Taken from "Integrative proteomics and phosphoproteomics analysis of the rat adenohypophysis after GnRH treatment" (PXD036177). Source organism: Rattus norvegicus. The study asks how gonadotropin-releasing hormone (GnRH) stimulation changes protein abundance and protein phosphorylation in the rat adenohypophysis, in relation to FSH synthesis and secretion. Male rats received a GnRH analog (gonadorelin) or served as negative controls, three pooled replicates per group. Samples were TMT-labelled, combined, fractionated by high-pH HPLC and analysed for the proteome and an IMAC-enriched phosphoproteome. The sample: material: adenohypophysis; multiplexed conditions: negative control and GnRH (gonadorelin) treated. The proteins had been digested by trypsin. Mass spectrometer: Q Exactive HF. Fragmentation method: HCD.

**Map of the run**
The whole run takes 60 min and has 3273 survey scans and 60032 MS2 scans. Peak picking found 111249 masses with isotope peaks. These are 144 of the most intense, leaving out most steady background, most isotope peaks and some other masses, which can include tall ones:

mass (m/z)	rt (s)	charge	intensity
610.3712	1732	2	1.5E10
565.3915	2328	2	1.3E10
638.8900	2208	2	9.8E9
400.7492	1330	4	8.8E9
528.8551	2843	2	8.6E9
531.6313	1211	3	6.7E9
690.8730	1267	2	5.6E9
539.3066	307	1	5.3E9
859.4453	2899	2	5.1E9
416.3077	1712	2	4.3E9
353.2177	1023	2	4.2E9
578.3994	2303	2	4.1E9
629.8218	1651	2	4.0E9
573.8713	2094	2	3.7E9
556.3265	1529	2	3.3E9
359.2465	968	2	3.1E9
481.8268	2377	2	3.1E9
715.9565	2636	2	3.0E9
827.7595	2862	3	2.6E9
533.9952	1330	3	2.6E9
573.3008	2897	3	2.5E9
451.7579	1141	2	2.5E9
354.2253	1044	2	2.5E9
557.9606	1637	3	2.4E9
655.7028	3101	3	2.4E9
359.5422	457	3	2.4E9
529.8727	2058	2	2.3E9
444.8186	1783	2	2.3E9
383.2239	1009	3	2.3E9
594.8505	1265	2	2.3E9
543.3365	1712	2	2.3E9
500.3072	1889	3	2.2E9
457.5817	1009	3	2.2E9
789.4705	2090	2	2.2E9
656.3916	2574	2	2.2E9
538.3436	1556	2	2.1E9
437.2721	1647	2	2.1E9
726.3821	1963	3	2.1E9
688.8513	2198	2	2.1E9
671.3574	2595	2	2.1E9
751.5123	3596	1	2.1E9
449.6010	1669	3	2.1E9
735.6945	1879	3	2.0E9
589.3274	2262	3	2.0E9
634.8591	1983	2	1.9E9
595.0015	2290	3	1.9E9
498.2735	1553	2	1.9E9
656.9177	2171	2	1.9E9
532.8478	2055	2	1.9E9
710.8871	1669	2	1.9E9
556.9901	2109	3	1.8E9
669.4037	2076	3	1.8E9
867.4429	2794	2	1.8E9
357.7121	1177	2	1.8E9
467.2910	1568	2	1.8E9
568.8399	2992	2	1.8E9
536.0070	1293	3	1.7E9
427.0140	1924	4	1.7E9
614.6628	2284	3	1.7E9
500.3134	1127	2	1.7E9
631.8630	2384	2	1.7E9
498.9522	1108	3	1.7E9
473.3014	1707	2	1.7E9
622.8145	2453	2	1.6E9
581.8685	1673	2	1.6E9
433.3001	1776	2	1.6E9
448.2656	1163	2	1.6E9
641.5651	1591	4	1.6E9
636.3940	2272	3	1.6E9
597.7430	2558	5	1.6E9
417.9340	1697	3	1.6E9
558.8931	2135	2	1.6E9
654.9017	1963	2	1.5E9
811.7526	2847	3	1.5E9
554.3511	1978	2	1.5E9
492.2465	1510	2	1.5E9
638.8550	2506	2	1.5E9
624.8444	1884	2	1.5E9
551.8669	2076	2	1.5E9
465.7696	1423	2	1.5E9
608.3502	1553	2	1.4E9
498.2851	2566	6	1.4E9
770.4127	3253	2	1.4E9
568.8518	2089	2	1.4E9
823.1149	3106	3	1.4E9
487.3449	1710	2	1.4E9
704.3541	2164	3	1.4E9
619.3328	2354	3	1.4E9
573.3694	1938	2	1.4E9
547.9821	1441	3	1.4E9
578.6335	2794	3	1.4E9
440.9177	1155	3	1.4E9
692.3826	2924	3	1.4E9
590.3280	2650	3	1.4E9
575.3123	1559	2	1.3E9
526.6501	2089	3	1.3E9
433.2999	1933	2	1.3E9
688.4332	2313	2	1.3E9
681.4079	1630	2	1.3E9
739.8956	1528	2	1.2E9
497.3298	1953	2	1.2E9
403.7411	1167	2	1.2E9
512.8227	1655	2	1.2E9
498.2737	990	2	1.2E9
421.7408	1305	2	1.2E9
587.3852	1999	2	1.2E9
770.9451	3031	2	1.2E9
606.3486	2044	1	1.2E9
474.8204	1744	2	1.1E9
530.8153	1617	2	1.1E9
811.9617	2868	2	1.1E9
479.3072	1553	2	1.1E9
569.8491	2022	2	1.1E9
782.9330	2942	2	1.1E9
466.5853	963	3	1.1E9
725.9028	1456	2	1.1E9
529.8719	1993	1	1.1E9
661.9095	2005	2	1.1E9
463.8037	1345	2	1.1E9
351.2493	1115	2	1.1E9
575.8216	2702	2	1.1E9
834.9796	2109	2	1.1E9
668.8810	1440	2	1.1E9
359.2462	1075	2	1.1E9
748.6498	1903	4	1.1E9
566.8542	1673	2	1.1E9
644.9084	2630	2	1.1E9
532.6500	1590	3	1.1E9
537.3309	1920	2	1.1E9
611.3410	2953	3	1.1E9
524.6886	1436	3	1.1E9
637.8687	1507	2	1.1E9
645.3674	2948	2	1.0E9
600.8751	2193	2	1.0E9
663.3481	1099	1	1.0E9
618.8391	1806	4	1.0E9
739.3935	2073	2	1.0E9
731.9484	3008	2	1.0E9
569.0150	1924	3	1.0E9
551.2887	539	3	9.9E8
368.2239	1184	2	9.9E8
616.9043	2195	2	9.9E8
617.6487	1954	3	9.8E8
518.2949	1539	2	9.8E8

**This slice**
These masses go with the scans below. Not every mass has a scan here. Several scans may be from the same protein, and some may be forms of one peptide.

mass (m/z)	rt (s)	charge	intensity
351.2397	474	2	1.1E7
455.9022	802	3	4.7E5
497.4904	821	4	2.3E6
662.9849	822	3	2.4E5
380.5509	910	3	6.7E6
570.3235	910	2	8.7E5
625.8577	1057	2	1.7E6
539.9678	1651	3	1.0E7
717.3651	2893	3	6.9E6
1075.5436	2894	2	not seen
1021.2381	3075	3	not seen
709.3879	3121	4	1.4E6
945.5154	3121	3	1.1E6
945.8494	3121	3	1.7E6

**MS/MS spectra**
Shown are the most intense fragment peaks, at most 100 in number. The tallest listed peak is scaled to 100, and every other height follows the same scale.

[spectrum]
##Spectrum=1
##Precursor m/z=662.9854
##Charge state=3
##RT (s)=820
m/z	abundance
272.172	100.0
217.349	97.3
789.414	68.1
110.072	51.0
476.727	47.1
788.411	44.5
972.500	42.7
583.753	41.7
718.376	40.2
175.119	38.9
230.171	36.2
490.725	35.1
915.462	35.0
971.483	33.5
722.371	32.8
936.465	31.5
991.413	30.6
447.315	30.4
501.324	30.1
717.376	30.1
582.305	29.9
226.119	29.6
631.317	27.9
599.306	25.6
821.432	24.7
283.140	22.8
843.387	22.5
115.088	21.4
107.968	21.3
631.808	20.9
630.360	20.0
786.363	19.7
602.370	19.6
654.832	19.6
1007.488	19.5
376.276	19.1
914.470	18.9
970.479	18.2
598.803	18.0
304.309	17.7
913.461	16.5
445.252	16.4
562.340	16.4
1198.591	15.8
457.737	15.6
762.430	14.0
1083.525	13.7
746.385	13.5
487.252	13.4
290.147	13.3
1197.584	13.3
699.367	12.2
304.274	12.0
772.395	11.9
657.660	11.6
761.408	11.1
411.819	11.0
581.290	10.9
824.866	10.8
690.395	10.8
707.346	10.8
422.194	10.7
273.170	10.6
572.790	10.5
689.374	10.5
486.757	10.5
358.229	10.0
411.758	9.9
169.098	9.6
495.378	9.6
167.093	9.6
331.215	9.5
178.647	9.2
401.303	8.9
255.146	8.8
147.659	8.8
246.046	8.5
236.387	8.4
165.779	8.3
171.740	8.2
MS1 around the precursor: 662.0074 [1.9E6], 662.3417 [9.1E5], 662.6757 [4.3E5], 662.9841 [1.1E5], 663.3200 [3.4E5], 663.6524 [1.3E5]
Likeliest peptide: (+229.16)-C(+57.02)VC(+57.02)HGHADVC(+57.02)DAK(+229.16), probability 0.99
Protein: Laminin subunit alpha-5 (Lama5, F1MAN8)
Peak labels:
376.276: y1
447.315: y2
562.340: y3
722.371: y4
821.432: y5
936.465: y6
1007.488: y7
572.790: y8 2+
786.363: b4
843.387: b5
422.194: b5 2+
490.725: b6 2+
583.753: b8 2+
110.072: imm H
230.171: tag ion
Apparently also in the isolation window: (+229.16)-QNTGSAPQGPAYHGVNR/3 at m/z 661.67, with y1 175.119, y4 445.252, b5 717.376, b6 788.411, y8 913.461

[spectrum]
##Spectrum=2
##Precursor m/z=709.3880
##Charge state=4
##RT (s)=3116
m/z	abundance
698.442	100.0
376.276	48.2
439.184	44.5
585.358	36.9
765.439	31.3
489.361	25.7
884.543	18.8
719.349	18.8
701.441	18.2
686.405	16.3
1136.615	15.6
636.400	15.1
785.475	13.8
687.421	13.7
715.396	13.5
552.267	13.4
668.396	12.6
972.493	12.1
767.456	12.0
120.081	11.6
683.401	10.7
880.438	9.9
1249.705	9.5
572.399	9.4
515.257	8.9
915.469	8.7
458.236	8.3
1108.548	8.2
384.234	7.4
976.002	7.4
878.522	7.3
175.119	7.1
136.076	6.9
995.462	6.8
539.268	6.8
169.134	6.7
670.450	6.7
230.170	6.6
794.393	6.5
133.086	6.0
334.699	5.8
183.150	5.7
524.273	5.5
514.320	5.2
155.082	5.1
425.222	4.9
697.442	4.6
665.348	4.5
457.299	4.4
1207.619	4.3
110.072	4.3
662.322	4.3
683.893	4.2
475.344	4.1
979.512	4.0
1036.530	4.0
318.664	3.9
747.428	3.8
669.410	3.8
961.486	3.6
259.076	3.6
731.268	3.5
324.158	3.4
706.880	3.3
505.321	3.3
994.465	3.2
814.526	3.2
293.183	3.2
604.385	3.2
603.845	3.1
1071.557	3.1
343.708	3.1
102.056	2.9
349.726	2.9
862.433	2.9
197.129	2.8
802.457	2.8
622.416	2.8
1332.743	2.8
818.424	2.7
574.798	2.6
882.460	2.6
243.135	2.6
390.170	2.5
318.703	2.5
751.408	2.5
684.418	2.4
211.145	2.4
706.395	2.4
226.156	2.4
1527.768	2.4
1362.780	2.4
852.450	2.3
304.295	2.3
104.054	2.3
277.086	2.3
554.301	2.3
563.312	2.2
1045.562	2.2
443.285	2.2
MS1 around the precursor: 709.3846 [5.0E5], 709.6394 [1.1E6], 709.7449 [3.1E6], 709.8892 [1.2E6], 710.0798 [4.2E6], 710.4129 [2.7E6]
Likeliest peptide: (+229.16)-AAAAATVVPPMVGGPPFVGPVGFGPADR, probability 0.99
Protein: RNA-binding protein 42 (Rbm42, Q6AXT7)
Peak labels:
175.119: y1
458.236: y4
515.257: y5
662.322: y6
719.349: y7
818.424: y8
915.469: y9
972.493: y10
1071.557: y11
976.002: y20 2+
443.285: b3
514.320: b4
585.358: b5
686.405: b6
785.475: b7
884.543: b8
668.396: b6-H2O
767.456: b7-H2O
425.222: VPPM internal
539.268: PPMVGG internal
104.054: imm M
120.081: imm F
230.170: tag ion
Apparently also in the isolation window: (+229.16)-NLQIPPEDLIEM(+15.99)LK(+229.16)/3 at m/z 709.74, with y1 376.276, b2 457.299, y2 489.361, y3 636.400, b4 698.442, y4 765.439, y5 878.522, b8 1136.615, b9 1249.705, b10 1362.780

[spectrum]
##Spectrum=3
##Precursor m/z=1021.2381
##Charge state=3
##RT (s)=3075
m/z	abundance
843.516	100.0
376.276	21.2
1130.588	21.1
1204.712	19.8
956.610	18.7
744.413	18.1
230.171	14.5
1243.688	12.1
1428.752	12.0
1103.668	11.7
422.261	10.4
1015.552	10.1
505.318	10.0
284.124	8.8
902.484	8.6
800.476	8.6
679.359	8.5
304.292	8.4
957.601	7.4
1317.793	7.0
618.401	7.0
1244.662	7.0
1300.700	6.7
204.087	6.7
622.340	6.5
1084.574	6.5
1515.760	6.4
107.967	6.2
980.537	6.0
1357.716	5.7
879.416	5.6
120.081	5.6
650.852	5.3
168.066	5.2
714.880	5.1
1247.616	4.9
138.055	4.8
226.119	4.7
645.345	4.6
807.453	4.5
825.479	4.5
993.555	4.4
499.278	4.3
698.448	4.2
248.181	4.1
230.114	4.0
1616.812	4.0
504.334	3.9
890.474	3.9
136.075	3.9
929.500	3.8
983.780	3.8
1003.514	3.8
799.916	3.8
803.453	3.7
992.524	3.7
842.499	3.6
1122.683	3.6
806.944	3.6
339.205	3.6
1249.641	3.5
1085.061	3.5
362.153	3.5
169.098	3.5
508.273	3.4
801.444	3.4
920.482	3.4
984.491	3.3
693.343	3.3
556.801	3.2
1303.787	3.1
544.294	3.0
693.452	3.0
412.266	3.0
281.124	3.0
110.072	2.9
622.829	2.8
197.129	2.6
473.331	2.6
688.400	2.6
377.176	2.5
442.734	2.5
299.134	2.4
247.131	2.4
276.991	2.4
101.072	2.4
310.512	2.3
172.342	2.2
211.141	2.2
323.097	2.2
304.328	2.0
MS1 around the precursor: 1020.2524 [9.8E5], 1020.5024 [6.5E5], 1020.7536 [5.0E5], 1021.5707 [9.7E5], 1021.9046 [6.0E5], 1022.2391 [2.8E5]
Likeliest peptide: (+229.16)-GQETVGTLDLGGASTQITFLPQLEK(+229.16), probability 0.99
Protein: Ectonucleoside triphosphate diphosphohydrolase 5 (Entpd5, Q6P6S9)
Peak labels:
376.276: y1
505.318: y2
618.401: y3
843.516: y5
422.261: y5 2+
956.610: y6
1103.668: y7
1204.712: y8
1317.793: y9
544.294: b3
645.345: b4
744.413: b5
801.444: b6
902.484: b7
1015.552: b8
1130.588: b9
1243.688: b10
1300.700: b11
1357.716: b12
1428.752: b13
1515.760: b14
1616.812: b15
226.119: PQ internal
230.114: TQ internal
339.205: LPQ internal
101.072: imm Q
120.081: imm F
230.171: tag ion

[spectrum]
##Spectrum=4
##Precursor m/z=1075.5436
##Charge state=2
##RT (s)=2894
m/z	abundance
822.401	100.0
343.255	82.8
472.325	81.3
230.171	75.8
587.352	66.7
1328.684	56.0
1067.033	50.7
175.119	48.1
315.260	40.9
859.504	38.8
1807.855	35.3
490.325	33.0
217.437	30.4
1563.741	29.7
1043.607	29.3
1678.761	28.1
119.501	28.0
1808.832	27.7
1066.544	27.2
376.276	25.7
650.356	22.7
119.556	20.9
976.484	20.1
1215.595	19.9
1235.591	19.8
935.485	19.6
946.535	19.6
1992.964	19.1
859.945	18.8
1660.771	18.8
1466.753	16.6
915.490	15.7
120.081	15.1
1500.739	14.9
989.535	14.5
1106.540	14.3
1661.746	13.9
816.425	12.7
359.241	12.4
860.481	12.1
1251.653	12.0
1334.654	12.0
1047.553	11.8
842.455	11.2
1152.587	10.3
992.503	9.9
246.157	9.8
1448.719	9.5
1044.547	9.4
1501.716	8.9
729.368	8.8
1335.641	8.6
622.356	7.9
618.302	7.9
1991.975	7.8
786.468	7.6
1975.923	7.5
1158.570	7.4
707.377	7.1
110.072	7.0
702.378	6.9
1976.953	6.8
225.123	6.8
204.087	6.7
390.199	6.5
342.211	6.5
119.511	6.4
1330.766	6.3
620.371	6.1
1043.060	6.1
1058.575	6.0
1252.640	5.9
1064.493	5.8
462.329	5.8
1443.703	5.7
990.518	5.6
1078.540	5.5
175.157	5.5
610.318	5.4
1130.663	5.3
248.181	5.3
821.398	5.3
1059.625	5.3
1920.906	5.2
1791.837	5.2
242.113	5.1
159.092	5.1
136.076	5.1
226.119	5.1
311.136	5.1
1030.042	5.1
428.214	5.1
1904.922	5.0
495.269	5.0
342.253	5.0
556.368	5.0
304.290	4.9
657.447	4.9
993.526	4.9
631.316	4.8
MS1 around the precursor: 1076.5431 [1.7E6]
Likeliest peptide: (+229.16)-IFC(+57.02)GDLGNEVNDDILAR, probability 0.99
Protein: RNA-binding protein 42 (Rbm42, Q6AXT7)
Peak labels:
175.119: y1
246.157: y2
359.241: y3
472.325: y4
587.352: y5
702.378: y6
816.425: y7
915.490: y8
1044.547: y9
1158.570: y10
1215.595: y11
1328.684: y12
1443.703: y13
1500.739: y14
1660.771: y15
1807.855: y16
343.255: b1
490.325: b2
650.356: b3
707.377: b4
822.401: b5
935.485: b6
992.503: b7
1106.540: b8
1235.591: b9
1334.654: b10
1448.719: b11
1563.741: b12
1678.761: b13
1791.837: b14
1904.922: b15
342.211: y3-NH3
1661.746: b13-NH3
315.260: a1
462.329: a2
622.356: a3
1066.544: parent-H2O 2+
1067.033: parent-NH3 2+
120.081: imm F
230.171: tag ion

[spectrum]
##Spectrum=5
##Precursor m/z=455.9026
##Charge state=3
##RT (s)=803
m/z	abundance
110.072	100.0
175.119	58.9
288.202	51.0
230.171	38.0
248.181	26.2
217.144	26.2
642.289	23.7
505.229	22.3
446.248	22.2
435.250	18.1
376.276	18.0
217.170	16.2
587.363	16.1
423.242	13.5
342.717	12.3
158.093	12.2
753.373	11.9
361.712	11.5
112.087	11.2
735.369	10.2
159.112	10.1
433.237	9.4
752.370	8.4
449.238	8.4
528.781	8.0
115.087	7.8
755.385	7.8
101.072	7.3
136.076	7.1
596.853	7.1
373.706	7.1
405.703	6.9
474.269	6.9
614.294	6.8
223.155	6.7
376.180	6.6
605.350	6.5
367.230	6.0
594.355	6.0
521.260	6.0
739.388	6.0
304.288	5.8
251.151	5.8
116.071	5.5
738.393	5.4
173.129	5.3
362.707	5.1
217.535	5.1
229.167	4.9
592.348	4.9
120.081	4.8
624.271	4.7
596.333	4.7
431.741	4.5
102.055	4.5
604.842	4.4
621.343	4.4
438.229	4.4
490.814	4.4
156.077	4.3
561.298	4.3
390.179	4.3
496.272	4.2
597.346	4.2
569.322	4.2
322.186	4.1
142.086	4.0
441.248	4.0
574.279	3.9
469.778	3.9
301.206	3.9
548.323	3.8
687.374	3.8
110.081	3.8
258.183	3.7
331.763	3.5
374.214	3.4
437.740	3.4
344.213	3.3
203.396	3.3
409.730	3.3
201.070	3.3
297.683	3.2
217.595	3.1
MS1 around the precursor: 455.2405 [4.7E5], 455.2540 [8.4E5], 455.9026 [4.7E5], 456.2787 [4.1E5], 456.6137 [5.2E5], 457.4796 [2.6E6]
Likeliest peptide: (+229.16)-C(+57.02)DHHIADLR, probability 0.98
Protein: Growth arrest-specific protein 7 (Gas7, O55148)
Peak labels:
175.119: y1
288.202: y2
474.269: y4
587.363: y5
362.707: y6 2+
505.229: b2
642.289: b3
390.179: b4 2+
158.093: y1-NH3
624.271: b3-H2O
614.294: a3
322.186: HIA internal
110.072: imm H
112.087: imm R-NH3
230.171: tag ion

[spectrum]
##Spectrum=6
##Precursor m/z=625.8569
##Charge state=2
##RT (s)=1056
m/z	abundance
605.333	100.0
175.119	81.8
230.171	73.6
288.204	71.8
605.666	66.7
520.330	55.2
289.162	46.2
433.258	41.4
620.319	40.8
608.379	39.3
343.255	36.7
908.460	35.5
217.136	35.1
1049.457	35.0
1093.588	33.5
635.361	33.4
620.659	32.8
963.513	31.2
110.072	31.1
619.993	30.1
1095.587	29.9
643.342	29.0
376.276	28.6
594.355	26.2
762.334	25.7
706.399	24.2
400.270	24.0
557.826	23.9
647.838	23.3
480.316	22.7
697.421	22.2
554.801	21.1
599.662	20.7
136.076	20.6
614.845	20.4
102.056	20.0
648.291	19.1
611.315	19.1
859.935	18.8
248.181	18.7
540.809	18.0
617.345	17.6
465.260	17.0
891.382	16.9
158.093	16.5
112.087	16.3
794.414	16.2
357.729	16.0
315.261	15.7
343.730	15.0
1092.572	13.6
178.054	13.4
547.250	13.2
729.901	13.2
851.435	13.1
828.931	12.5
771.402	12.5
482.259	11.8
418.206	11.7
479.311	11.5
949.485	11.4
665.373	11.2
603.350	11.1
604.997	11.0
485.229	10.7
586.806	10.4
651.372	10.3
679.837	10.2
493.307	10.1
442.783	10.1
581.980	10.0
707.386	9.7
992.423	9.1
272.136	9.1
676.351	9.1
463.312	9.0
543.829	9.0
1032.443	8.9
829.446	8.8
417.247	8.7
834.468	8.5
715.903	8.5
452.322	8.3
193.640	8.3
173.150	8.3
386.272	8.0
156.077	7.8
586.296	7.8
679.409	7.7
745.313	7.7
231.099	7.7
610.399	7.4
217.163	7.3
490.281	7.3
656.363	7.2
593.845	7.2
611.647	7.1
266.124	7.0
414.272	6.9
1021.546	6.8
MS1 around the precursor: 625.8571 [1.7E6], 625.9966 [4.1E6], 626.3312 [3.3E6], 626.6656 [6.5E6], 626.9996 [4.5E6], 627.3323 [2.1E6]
Likeliest peptide: (+229.16)-LHQPEEIR, probability 0.99
Protein: Ectonucleoside triphosphate diphosphohydrolase 5 (Entpd5, Q6P6S9)
Peak labels:
175.119: y1
288.204: y2
417.247: y3
643.342: y5
771.402: y6
908.460: y7
343.255: b1
480.316: b2
608.379: b3
834.468: b5
963.513: b6
482.259: b6 2+
158.093: y1-NH3
315.261: a1
452.322: a2
617.345: parent-NH3 2+
102.056: imm E
110.072: imm H
112.087: imm R-NH3
230.171: tag ion
Apparently also in the isolation window: (+229.16)-RPAM(+15.99)LDNEADGSK(+229.16)/3 at m/z 626.67, with y1 376.276, y2 463.312, y3 520.330, y4 635.361, y5 706.399, y7 949.485

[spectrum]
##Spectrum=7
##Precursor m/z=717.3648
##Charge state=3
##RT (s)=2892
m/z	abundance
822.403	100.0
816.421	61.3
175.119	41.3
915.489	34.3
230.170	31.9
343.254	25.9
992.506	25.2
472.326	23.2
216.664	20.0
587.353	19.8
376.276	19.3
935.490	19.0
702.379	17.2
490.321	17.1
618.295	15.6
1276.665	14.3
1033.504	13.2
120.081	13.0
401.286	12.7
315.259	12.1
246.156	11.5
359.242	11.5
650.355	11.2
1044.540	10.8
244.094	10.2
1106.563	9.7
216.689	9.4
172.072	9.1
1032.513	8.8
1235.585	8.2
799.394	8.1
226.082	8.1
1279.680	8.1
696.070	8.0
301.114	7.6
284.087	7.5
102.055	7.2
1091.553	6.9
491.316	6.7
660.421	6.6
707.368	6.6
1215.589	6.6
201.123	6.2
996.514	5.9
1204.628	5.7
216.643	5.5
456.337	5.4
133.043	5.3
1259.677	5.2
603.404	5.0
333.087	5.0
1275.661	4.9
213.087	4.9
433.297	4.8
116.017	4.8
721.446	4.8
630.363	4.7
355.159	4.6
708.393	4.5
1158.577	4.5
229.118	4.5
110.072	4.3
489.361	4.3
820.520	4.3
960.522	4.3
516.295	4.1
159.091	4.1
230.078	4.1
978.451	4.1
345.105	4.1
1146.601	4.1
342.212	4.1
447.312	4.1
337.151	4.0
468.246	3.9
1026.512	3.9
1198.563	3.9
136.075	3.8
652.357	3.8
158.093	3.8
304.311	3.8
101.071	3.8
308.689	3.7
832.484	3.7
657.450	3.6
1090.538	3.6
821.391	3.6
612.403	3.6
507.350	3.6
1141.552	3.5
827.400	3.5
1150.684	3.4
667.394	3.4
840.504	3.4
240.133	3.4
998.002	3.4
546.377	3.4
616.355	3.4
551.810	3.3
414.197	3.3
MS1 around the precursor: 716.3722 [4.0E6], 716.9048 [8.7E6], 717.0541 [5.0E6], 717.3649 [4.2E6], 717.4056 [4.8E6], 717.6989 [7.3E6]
The same neutral mass as scan 4, in a different charge state and at about the same time. Shared peaks include scan 4's y4, y5, y6, y7, y8, y9, y10 and y11.
Likeliest peptide: (+229.16)-IFC(+57.02)GDLGNEVNDDILAR, probability 0.99
Protein: RNA-binding protein 42 (Rbm42, Q6AXT7)
Peak labels:
175.119: y1
246.156: y2
359.242: y3
472.326: y4
587.353: y5
702.379: y6
816.421: y7
915.489: y8
1044.540: y9
1158.577: y10
1215.589: y11
343.254: b1
490.321: b2
650.355: b3
707.368: b4
822.403: b5
935.490: b6
992.506: b7
1106.563: b8
1235.585: b9
158.093: y1-NH3
342.212: y3-NH3
799.394: y7-NH3
1026.512: y9-H2O
1141.552: y10-NH3
1198.563: y11-NH3
315.259: a1
172.072: GN internal
201.123: DL-CO internal
226.082: NE-H2O internal
229.118: DL internal
230.078: ND internal
244.094: NE internal
301.114: GNE internal
333.087: C(+57.02)GD internal
345.105: NDD internal
414.197: LGNE internal
102.055: imm E
120.081: imm F
133.043: imm C(cam)
230.170: tag ion

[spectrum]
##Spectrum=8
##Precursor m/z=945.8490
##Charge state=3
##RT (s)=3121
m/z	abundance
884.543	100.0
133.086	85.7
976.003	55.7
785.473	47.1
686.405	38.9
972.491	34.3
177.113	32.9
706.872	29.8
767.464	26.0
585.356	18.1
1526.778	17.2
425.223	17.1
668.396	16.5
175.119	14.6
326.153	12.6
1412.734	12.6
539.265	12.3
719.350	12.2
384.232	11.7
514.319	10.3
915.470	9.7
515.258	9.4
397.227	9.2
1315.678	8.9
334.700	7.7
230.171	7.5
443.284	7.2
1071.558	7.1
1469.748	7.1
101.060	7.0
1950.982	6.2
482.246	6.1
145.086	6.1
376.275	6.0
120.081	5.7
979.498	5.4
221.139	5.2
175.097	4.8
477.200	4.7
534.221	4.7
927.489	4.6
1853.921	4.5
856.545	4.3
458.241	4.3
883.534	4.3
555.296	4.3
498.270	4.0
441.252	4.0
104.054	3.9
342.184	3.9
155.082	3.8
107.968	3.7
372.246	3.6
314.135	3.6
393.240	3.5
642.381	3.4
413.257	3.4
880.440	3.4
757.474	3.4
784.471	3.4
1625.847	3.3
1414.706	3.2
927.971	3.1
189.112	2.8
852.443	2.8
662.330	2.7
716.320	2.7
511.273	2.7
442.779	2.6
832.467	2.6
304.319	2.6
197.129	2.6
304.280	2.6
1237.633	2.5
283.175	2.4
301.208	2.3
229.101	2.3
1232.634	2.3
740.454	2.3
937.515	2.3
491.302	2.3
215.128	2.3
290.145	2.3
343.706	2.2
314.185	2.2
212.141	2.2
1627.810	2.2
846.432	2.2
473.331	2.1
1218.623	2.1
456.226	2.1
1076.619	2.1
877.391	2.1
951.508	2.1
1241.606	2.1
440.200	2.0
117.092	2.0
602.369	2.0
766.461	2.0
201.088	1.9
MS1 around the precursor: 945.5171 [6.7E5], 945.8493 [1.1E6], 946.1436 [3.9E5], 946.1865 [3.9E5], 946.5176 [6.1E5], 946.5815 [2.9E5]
Likeliest peptide: (+229.16)-AAAAATVVPPMVGGPPFVGPVGFGPADR as its M+1 isotope, probability 0.99
Protein: RNA-binding protein 42 (Rbm42, Q6AXT7)
Peak labels:
175.119: y1
290.145: y2
458.241: y4
515.258: y5
662.330: y6
719.350: y7
915.470: y9
972.491: y10
1071.558: y11
1218.623: y12
1315.678: y13
1412.734: y14
706.872: y14 2+
1469.748: y15
1526.778: y16
1625.847: y17
1853.921: y19
1950.982: y20
976.003: y20 2+
301.208: b1
372.246: b2
443.284: b3
514.319: b4
585.356: b5
686.405: b6
785.473: b7
884.543: b8
668.396: b6-H2O
767.464: b7-H2O
757.474: a7
856.545: a8
155.082: GP internal
197.129: VP internal
229.101: PM internal
326.153: PPM internal
342.184: PPF internal
425.223: VPPM internal
441.252: PPFV internal
482.246: PPMVG internal
498.270: PPFVG internal
539.265: PPMVGG internal
555.296: PVGFGP internal
104.054: imm M
120.081: imm F
230.171: tag ion

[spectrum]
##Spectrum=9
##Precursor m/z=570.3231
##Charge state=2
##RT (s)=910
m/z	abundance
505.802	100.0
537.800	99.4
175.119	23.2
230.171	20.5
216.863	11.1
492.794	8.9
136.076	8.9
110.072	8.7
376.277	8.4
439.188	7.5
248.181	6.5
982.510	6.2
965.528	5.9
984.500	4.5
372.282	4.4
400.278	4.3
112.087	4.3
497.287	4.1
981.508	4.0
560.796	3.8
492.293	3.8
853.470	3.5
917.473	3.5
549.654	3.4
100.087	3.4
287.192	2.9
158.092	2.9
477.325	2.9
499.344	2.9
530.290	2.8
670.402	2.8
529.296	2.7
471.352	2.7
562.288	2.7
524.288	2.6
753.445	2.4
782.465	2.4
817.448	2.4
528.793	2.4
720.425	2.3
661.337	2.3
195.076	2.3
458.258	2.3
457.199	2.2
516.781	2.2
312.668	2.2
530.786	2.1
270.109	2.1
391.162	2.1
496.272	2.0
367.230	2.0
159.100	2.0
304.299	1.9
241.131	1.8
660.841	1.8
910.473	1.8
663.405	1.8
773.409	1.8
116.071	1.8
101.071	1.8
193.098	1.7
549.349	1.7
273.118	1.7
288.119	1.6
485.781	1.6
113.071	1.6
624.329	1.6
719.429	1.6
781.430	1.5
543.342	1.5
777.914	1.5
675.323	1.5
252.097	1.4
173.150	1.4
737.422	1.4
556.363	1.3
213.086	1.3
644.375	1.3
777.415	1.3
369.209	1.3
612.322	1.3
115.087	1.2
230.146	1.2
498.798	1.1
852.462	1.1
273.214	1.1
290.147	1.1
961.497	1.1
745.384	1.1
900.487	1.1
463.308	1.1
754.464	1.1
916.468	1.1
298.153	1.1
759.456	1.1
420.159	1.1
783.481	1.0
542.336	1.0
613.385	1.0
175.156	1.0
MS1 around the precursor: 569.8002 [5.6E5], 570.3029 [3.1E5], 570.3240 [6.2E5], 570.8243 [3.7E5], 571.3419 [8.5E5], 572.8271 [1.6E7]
Likeliest peptide: (+229.16)-HEQLLDR, probability 0.90
Protein: Progesterone immunomodulatory binding factor 1 (Pibf1, D3ZU21)
Peak labels:
175.119: y1
290.147: y2
644.375: y5
773.409: y6
367.230: b1
496.272: b2
624.329: b3
737.422: b4
369.209: b4 2+
965.528: b6
158.092: y1-NH3
273.118: y2-NH3
101.071: imm Q
110.072: imm H
112.087: imm R-NH3
230.171: tag ion

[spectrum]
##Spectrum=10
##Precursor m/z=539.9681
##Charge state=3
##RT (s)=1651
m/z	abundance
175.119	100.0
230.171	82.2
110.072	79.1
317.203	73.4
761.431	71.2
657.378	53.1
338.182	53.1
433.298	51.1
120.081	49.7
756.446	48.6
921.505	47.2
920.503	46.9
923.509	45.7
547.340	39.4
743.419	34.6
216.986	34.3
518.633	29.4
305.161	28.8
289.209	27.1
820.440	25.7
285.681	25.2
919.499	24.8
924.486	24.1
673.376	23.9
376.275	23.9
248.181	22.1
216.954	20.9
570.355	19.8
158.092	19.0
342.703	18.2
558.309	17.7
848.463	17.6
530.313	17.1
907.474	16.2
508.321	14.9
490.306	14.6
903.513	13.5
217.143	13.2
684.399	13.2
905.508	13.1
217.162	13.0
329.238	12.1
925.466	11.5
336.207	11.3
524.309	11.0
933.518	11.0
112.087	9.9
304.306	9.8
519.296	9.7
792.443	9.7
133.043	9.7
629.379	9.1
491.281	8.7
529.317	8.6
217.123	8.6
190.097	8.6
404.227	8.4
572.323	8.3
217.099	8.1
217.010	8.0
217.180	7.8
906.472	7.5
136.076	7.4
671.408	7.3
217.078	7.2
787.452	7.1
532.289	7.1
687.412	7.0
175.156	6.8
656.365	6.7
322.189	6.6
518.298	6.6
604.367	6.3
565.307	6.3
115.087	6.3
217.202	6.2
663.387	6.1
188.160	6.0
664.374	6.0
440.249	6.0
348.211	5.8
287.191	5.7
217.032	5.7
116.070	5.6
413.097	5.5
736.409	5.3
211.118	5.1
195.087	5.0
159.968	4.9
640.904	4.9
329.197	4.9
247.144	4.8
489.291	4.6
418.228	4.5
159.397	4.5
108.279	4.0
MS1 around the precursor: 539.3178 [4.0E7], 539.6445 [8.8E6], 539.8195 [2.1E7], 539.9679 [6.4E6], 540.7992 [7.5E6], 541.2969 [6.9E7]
Likeliest peptide: no peptide assigned

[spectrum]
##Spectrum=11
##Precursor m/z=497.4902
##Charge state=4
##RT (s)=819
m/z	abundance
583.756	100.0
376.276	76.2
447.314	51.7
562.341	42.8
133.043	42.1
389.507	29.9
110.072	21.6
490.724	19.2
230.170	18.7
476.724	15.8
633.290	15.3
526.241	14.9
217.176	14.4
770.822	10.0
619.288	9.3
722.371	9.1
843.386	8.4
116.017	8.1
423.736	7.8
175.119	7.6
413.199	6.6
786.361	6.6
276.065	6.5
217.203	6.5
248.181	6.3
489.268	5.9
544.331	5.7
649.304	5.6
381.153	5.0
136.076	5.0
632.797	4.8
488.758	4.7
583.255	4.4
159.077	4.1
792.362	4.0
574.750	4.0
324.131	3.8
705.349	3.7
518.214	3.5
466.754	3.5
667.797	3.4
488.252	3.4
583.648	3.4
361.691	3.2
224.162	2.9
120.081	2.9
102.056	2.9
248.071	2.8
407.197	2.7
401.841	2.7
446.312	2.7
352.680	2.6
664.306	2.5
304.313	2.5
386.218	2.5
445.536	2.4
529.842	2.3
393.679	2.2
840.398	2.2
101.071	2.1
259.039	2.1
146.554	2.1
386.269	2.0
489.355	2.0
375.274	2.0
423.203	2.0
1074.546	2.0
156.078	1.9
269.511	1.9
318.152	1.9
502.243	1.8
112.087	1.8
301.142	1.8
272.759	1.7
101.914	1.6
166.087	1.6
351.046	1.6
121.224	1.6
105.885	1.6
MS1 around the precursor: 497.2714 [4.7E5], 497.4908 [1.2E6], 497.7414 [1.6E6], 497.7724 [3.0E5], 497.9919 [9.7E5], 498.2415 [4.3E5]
The same neutral mass as scan 1, at another charge and at about the same time. Recurring here: that scan's b4, b5, b6 2+, b8 2+, y1, y2, y3 and y4.
Likeliest peptide: (+229.16)-C(+57.02)VC(+57.02)HGHADVC(+57.02)DAK(+229.16), probability 0.99
Protein: Laminin subunit alpha-5 (Lama5, F1MAN8)
Peak labels:
376.276: y1
447.314: y2
224.162: y2 2+
562.341: y3
722.371: y4
361.691: y4 2+
489.268: b2
649.304: b3
786.361: b4
393.679: b4 2+
843.386: b5
490.724: b6 2+
526.241: b7 2+
583.756: b8 2+
389.507: b8 3+
633.290: b9 2+
770.822: b11 2+
544.331: y3-H2O
705.349: y4-NH3
352.680: y4-H2O 2+
574.750: b8-H2O 2+
248.071: C(+57.02)D-CO internal
276.065: C(+57.02)D internal
324.131: HAD internal
381.153: GHAD internal
423.203: HADV internal
110.072: imm H
133.043: imm C(cam)
230.170: tag ion

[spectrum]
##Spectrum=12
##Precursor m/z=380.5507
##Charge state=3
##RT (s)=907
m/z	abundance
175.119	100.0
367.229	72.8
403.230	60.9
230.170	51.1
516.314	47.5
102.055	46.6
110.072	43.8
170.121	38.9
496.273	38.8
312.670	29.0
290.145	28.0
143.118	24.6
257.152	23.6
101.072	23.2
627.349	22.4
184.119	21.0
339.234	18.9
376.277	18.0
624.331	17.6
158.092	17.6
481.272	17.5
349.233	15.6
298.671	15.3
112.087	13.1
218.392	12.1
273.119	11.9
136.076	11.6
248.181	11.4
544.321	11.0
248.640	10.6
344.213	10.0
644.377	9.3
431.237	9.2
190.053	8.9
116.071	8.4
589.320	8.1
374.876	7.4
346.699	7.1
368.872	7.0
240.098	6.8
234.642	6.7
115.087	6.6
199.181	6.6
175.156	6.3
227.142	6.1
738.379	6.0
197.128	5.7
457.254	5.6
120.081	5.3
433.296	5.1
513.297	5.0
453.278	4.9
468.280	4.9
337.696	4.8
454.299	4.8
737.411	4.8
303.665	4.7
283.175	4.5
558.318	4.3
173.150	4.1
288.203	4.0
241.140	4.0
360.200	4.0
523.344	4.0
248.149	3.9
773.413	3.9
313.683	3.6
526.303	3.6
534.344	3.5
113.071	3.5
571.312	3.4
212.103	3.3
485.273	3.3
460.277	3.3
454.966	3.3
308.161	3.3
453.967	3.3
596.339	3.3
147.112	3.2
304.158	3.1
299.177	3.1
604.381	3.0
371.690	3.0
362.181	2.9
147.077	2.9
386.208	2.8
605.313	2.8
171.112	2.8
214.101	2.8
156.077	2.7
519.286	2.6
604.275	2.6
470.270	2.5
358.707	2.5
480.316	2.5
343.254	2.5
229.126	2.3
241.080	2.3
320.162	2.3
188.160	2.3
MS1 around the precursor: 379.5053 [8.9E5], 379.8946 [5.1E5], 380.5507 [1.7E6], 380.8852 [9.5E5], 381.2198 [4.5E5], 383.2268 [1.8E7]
The same neutral mass as scan 9, at another charge and at about the same time. The peaks in common include that scan's b1, b2, b3, b4, y1, y2, y5 and y6.
Likeliest peptide: (+229.16)-HEQLLDR, probability 0.99
Protein: Progesterone immunomodulatory binding factor 1 (Pibf1, D3ZU21)
Peak labels:
175.119: y1
290.145: y2
403.230: y3
516.314: y4
644.377: y5
773.413: y6
367.229: b1
184.119: b1 2+
496.273: b2
248.640: b2 2+
624.331: b3
312.670: b3 2+
737.411: b4
158.092: y1-NH3
273.119: y2-NH3
386.208: y3-NH3
627.349: y5-NH3
313.683: y5-H2O 2+
303.665: b3-H2O 2+
304.158: b3-NH3 2+
339.234: a1
468.280: a2
596.339: a3
374.876: parent-NH3 3+
101.072: imm Q
102.055: imm E
110.072: imm H
112.087: imm R-NH3
230.170: tag ion

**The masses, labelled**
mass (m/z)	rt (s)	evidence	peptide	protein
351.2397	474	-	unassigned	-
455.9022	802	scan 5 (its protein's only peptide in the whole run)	(+229.16)-C(+57.02)DHHIADLR	Gas7 (rests on one peptide)
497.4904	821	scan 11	(+229.16)-C(+57.02)VC(+57.02)HGHADVC(+57.02)DAK(+229.16)	Lama5
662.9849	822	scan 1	(+229.16)-C(+57.02)VC(+57.02)HGHADVC(+57.02)DAK(+229.16)	Lama5
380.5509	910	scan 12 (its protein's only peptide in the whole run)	(+229.16)-HEQLLDR	Pibf1 (rests on one peptide)
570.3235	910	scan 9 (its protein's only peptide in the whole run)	(+229.16)-HEQLLDR	Pibf1 (rests on one peptide)
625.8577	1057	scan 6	(+229.16)-LHQPEEIR	Entpd5
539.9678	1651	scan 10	unassigned	-
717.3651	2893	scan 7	(+229.16)-IFC(+57.02)GDLGNEVNDDILAR	Rbm42
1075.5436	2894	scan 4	(+229.16)-IFC(+57.02)GDLGNEVNDDILAR	Rbm42
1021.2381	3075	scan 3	(+229.16)-GQETVGTLDLGGASTQITFLPQLEK(+229.16)	Entpd5
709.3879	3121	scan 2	(+229.16)-AAAAATVVPPMVGGPPFVGPVGFGPADR	Rbm42
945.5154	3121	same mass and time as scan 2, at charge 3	(+229.16)-AAAAATVVPPMVGGPPFVGPVGFGPADR	Rbm42
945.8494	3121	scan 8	(+229.16)-AAAAATVVPPMVGGPPFVGPVGFGPADR as its M+1 isotope	Rbm42

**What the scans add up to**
- Scans 2, 4, 7 and 8: 2 peptides of RNA-binding protein 42 (Rbm42, Q6AXT7). These scans cover residues 101-128 and 381-397 of its 478 residues.
- Scans 3 and 6: 2 peptides of Ectonucleoside triphosphate diphosphohydrolase 5 (Entpd5, Q6P6S9). These scans cover residues 190-214 and 314-321 of its 427 residues.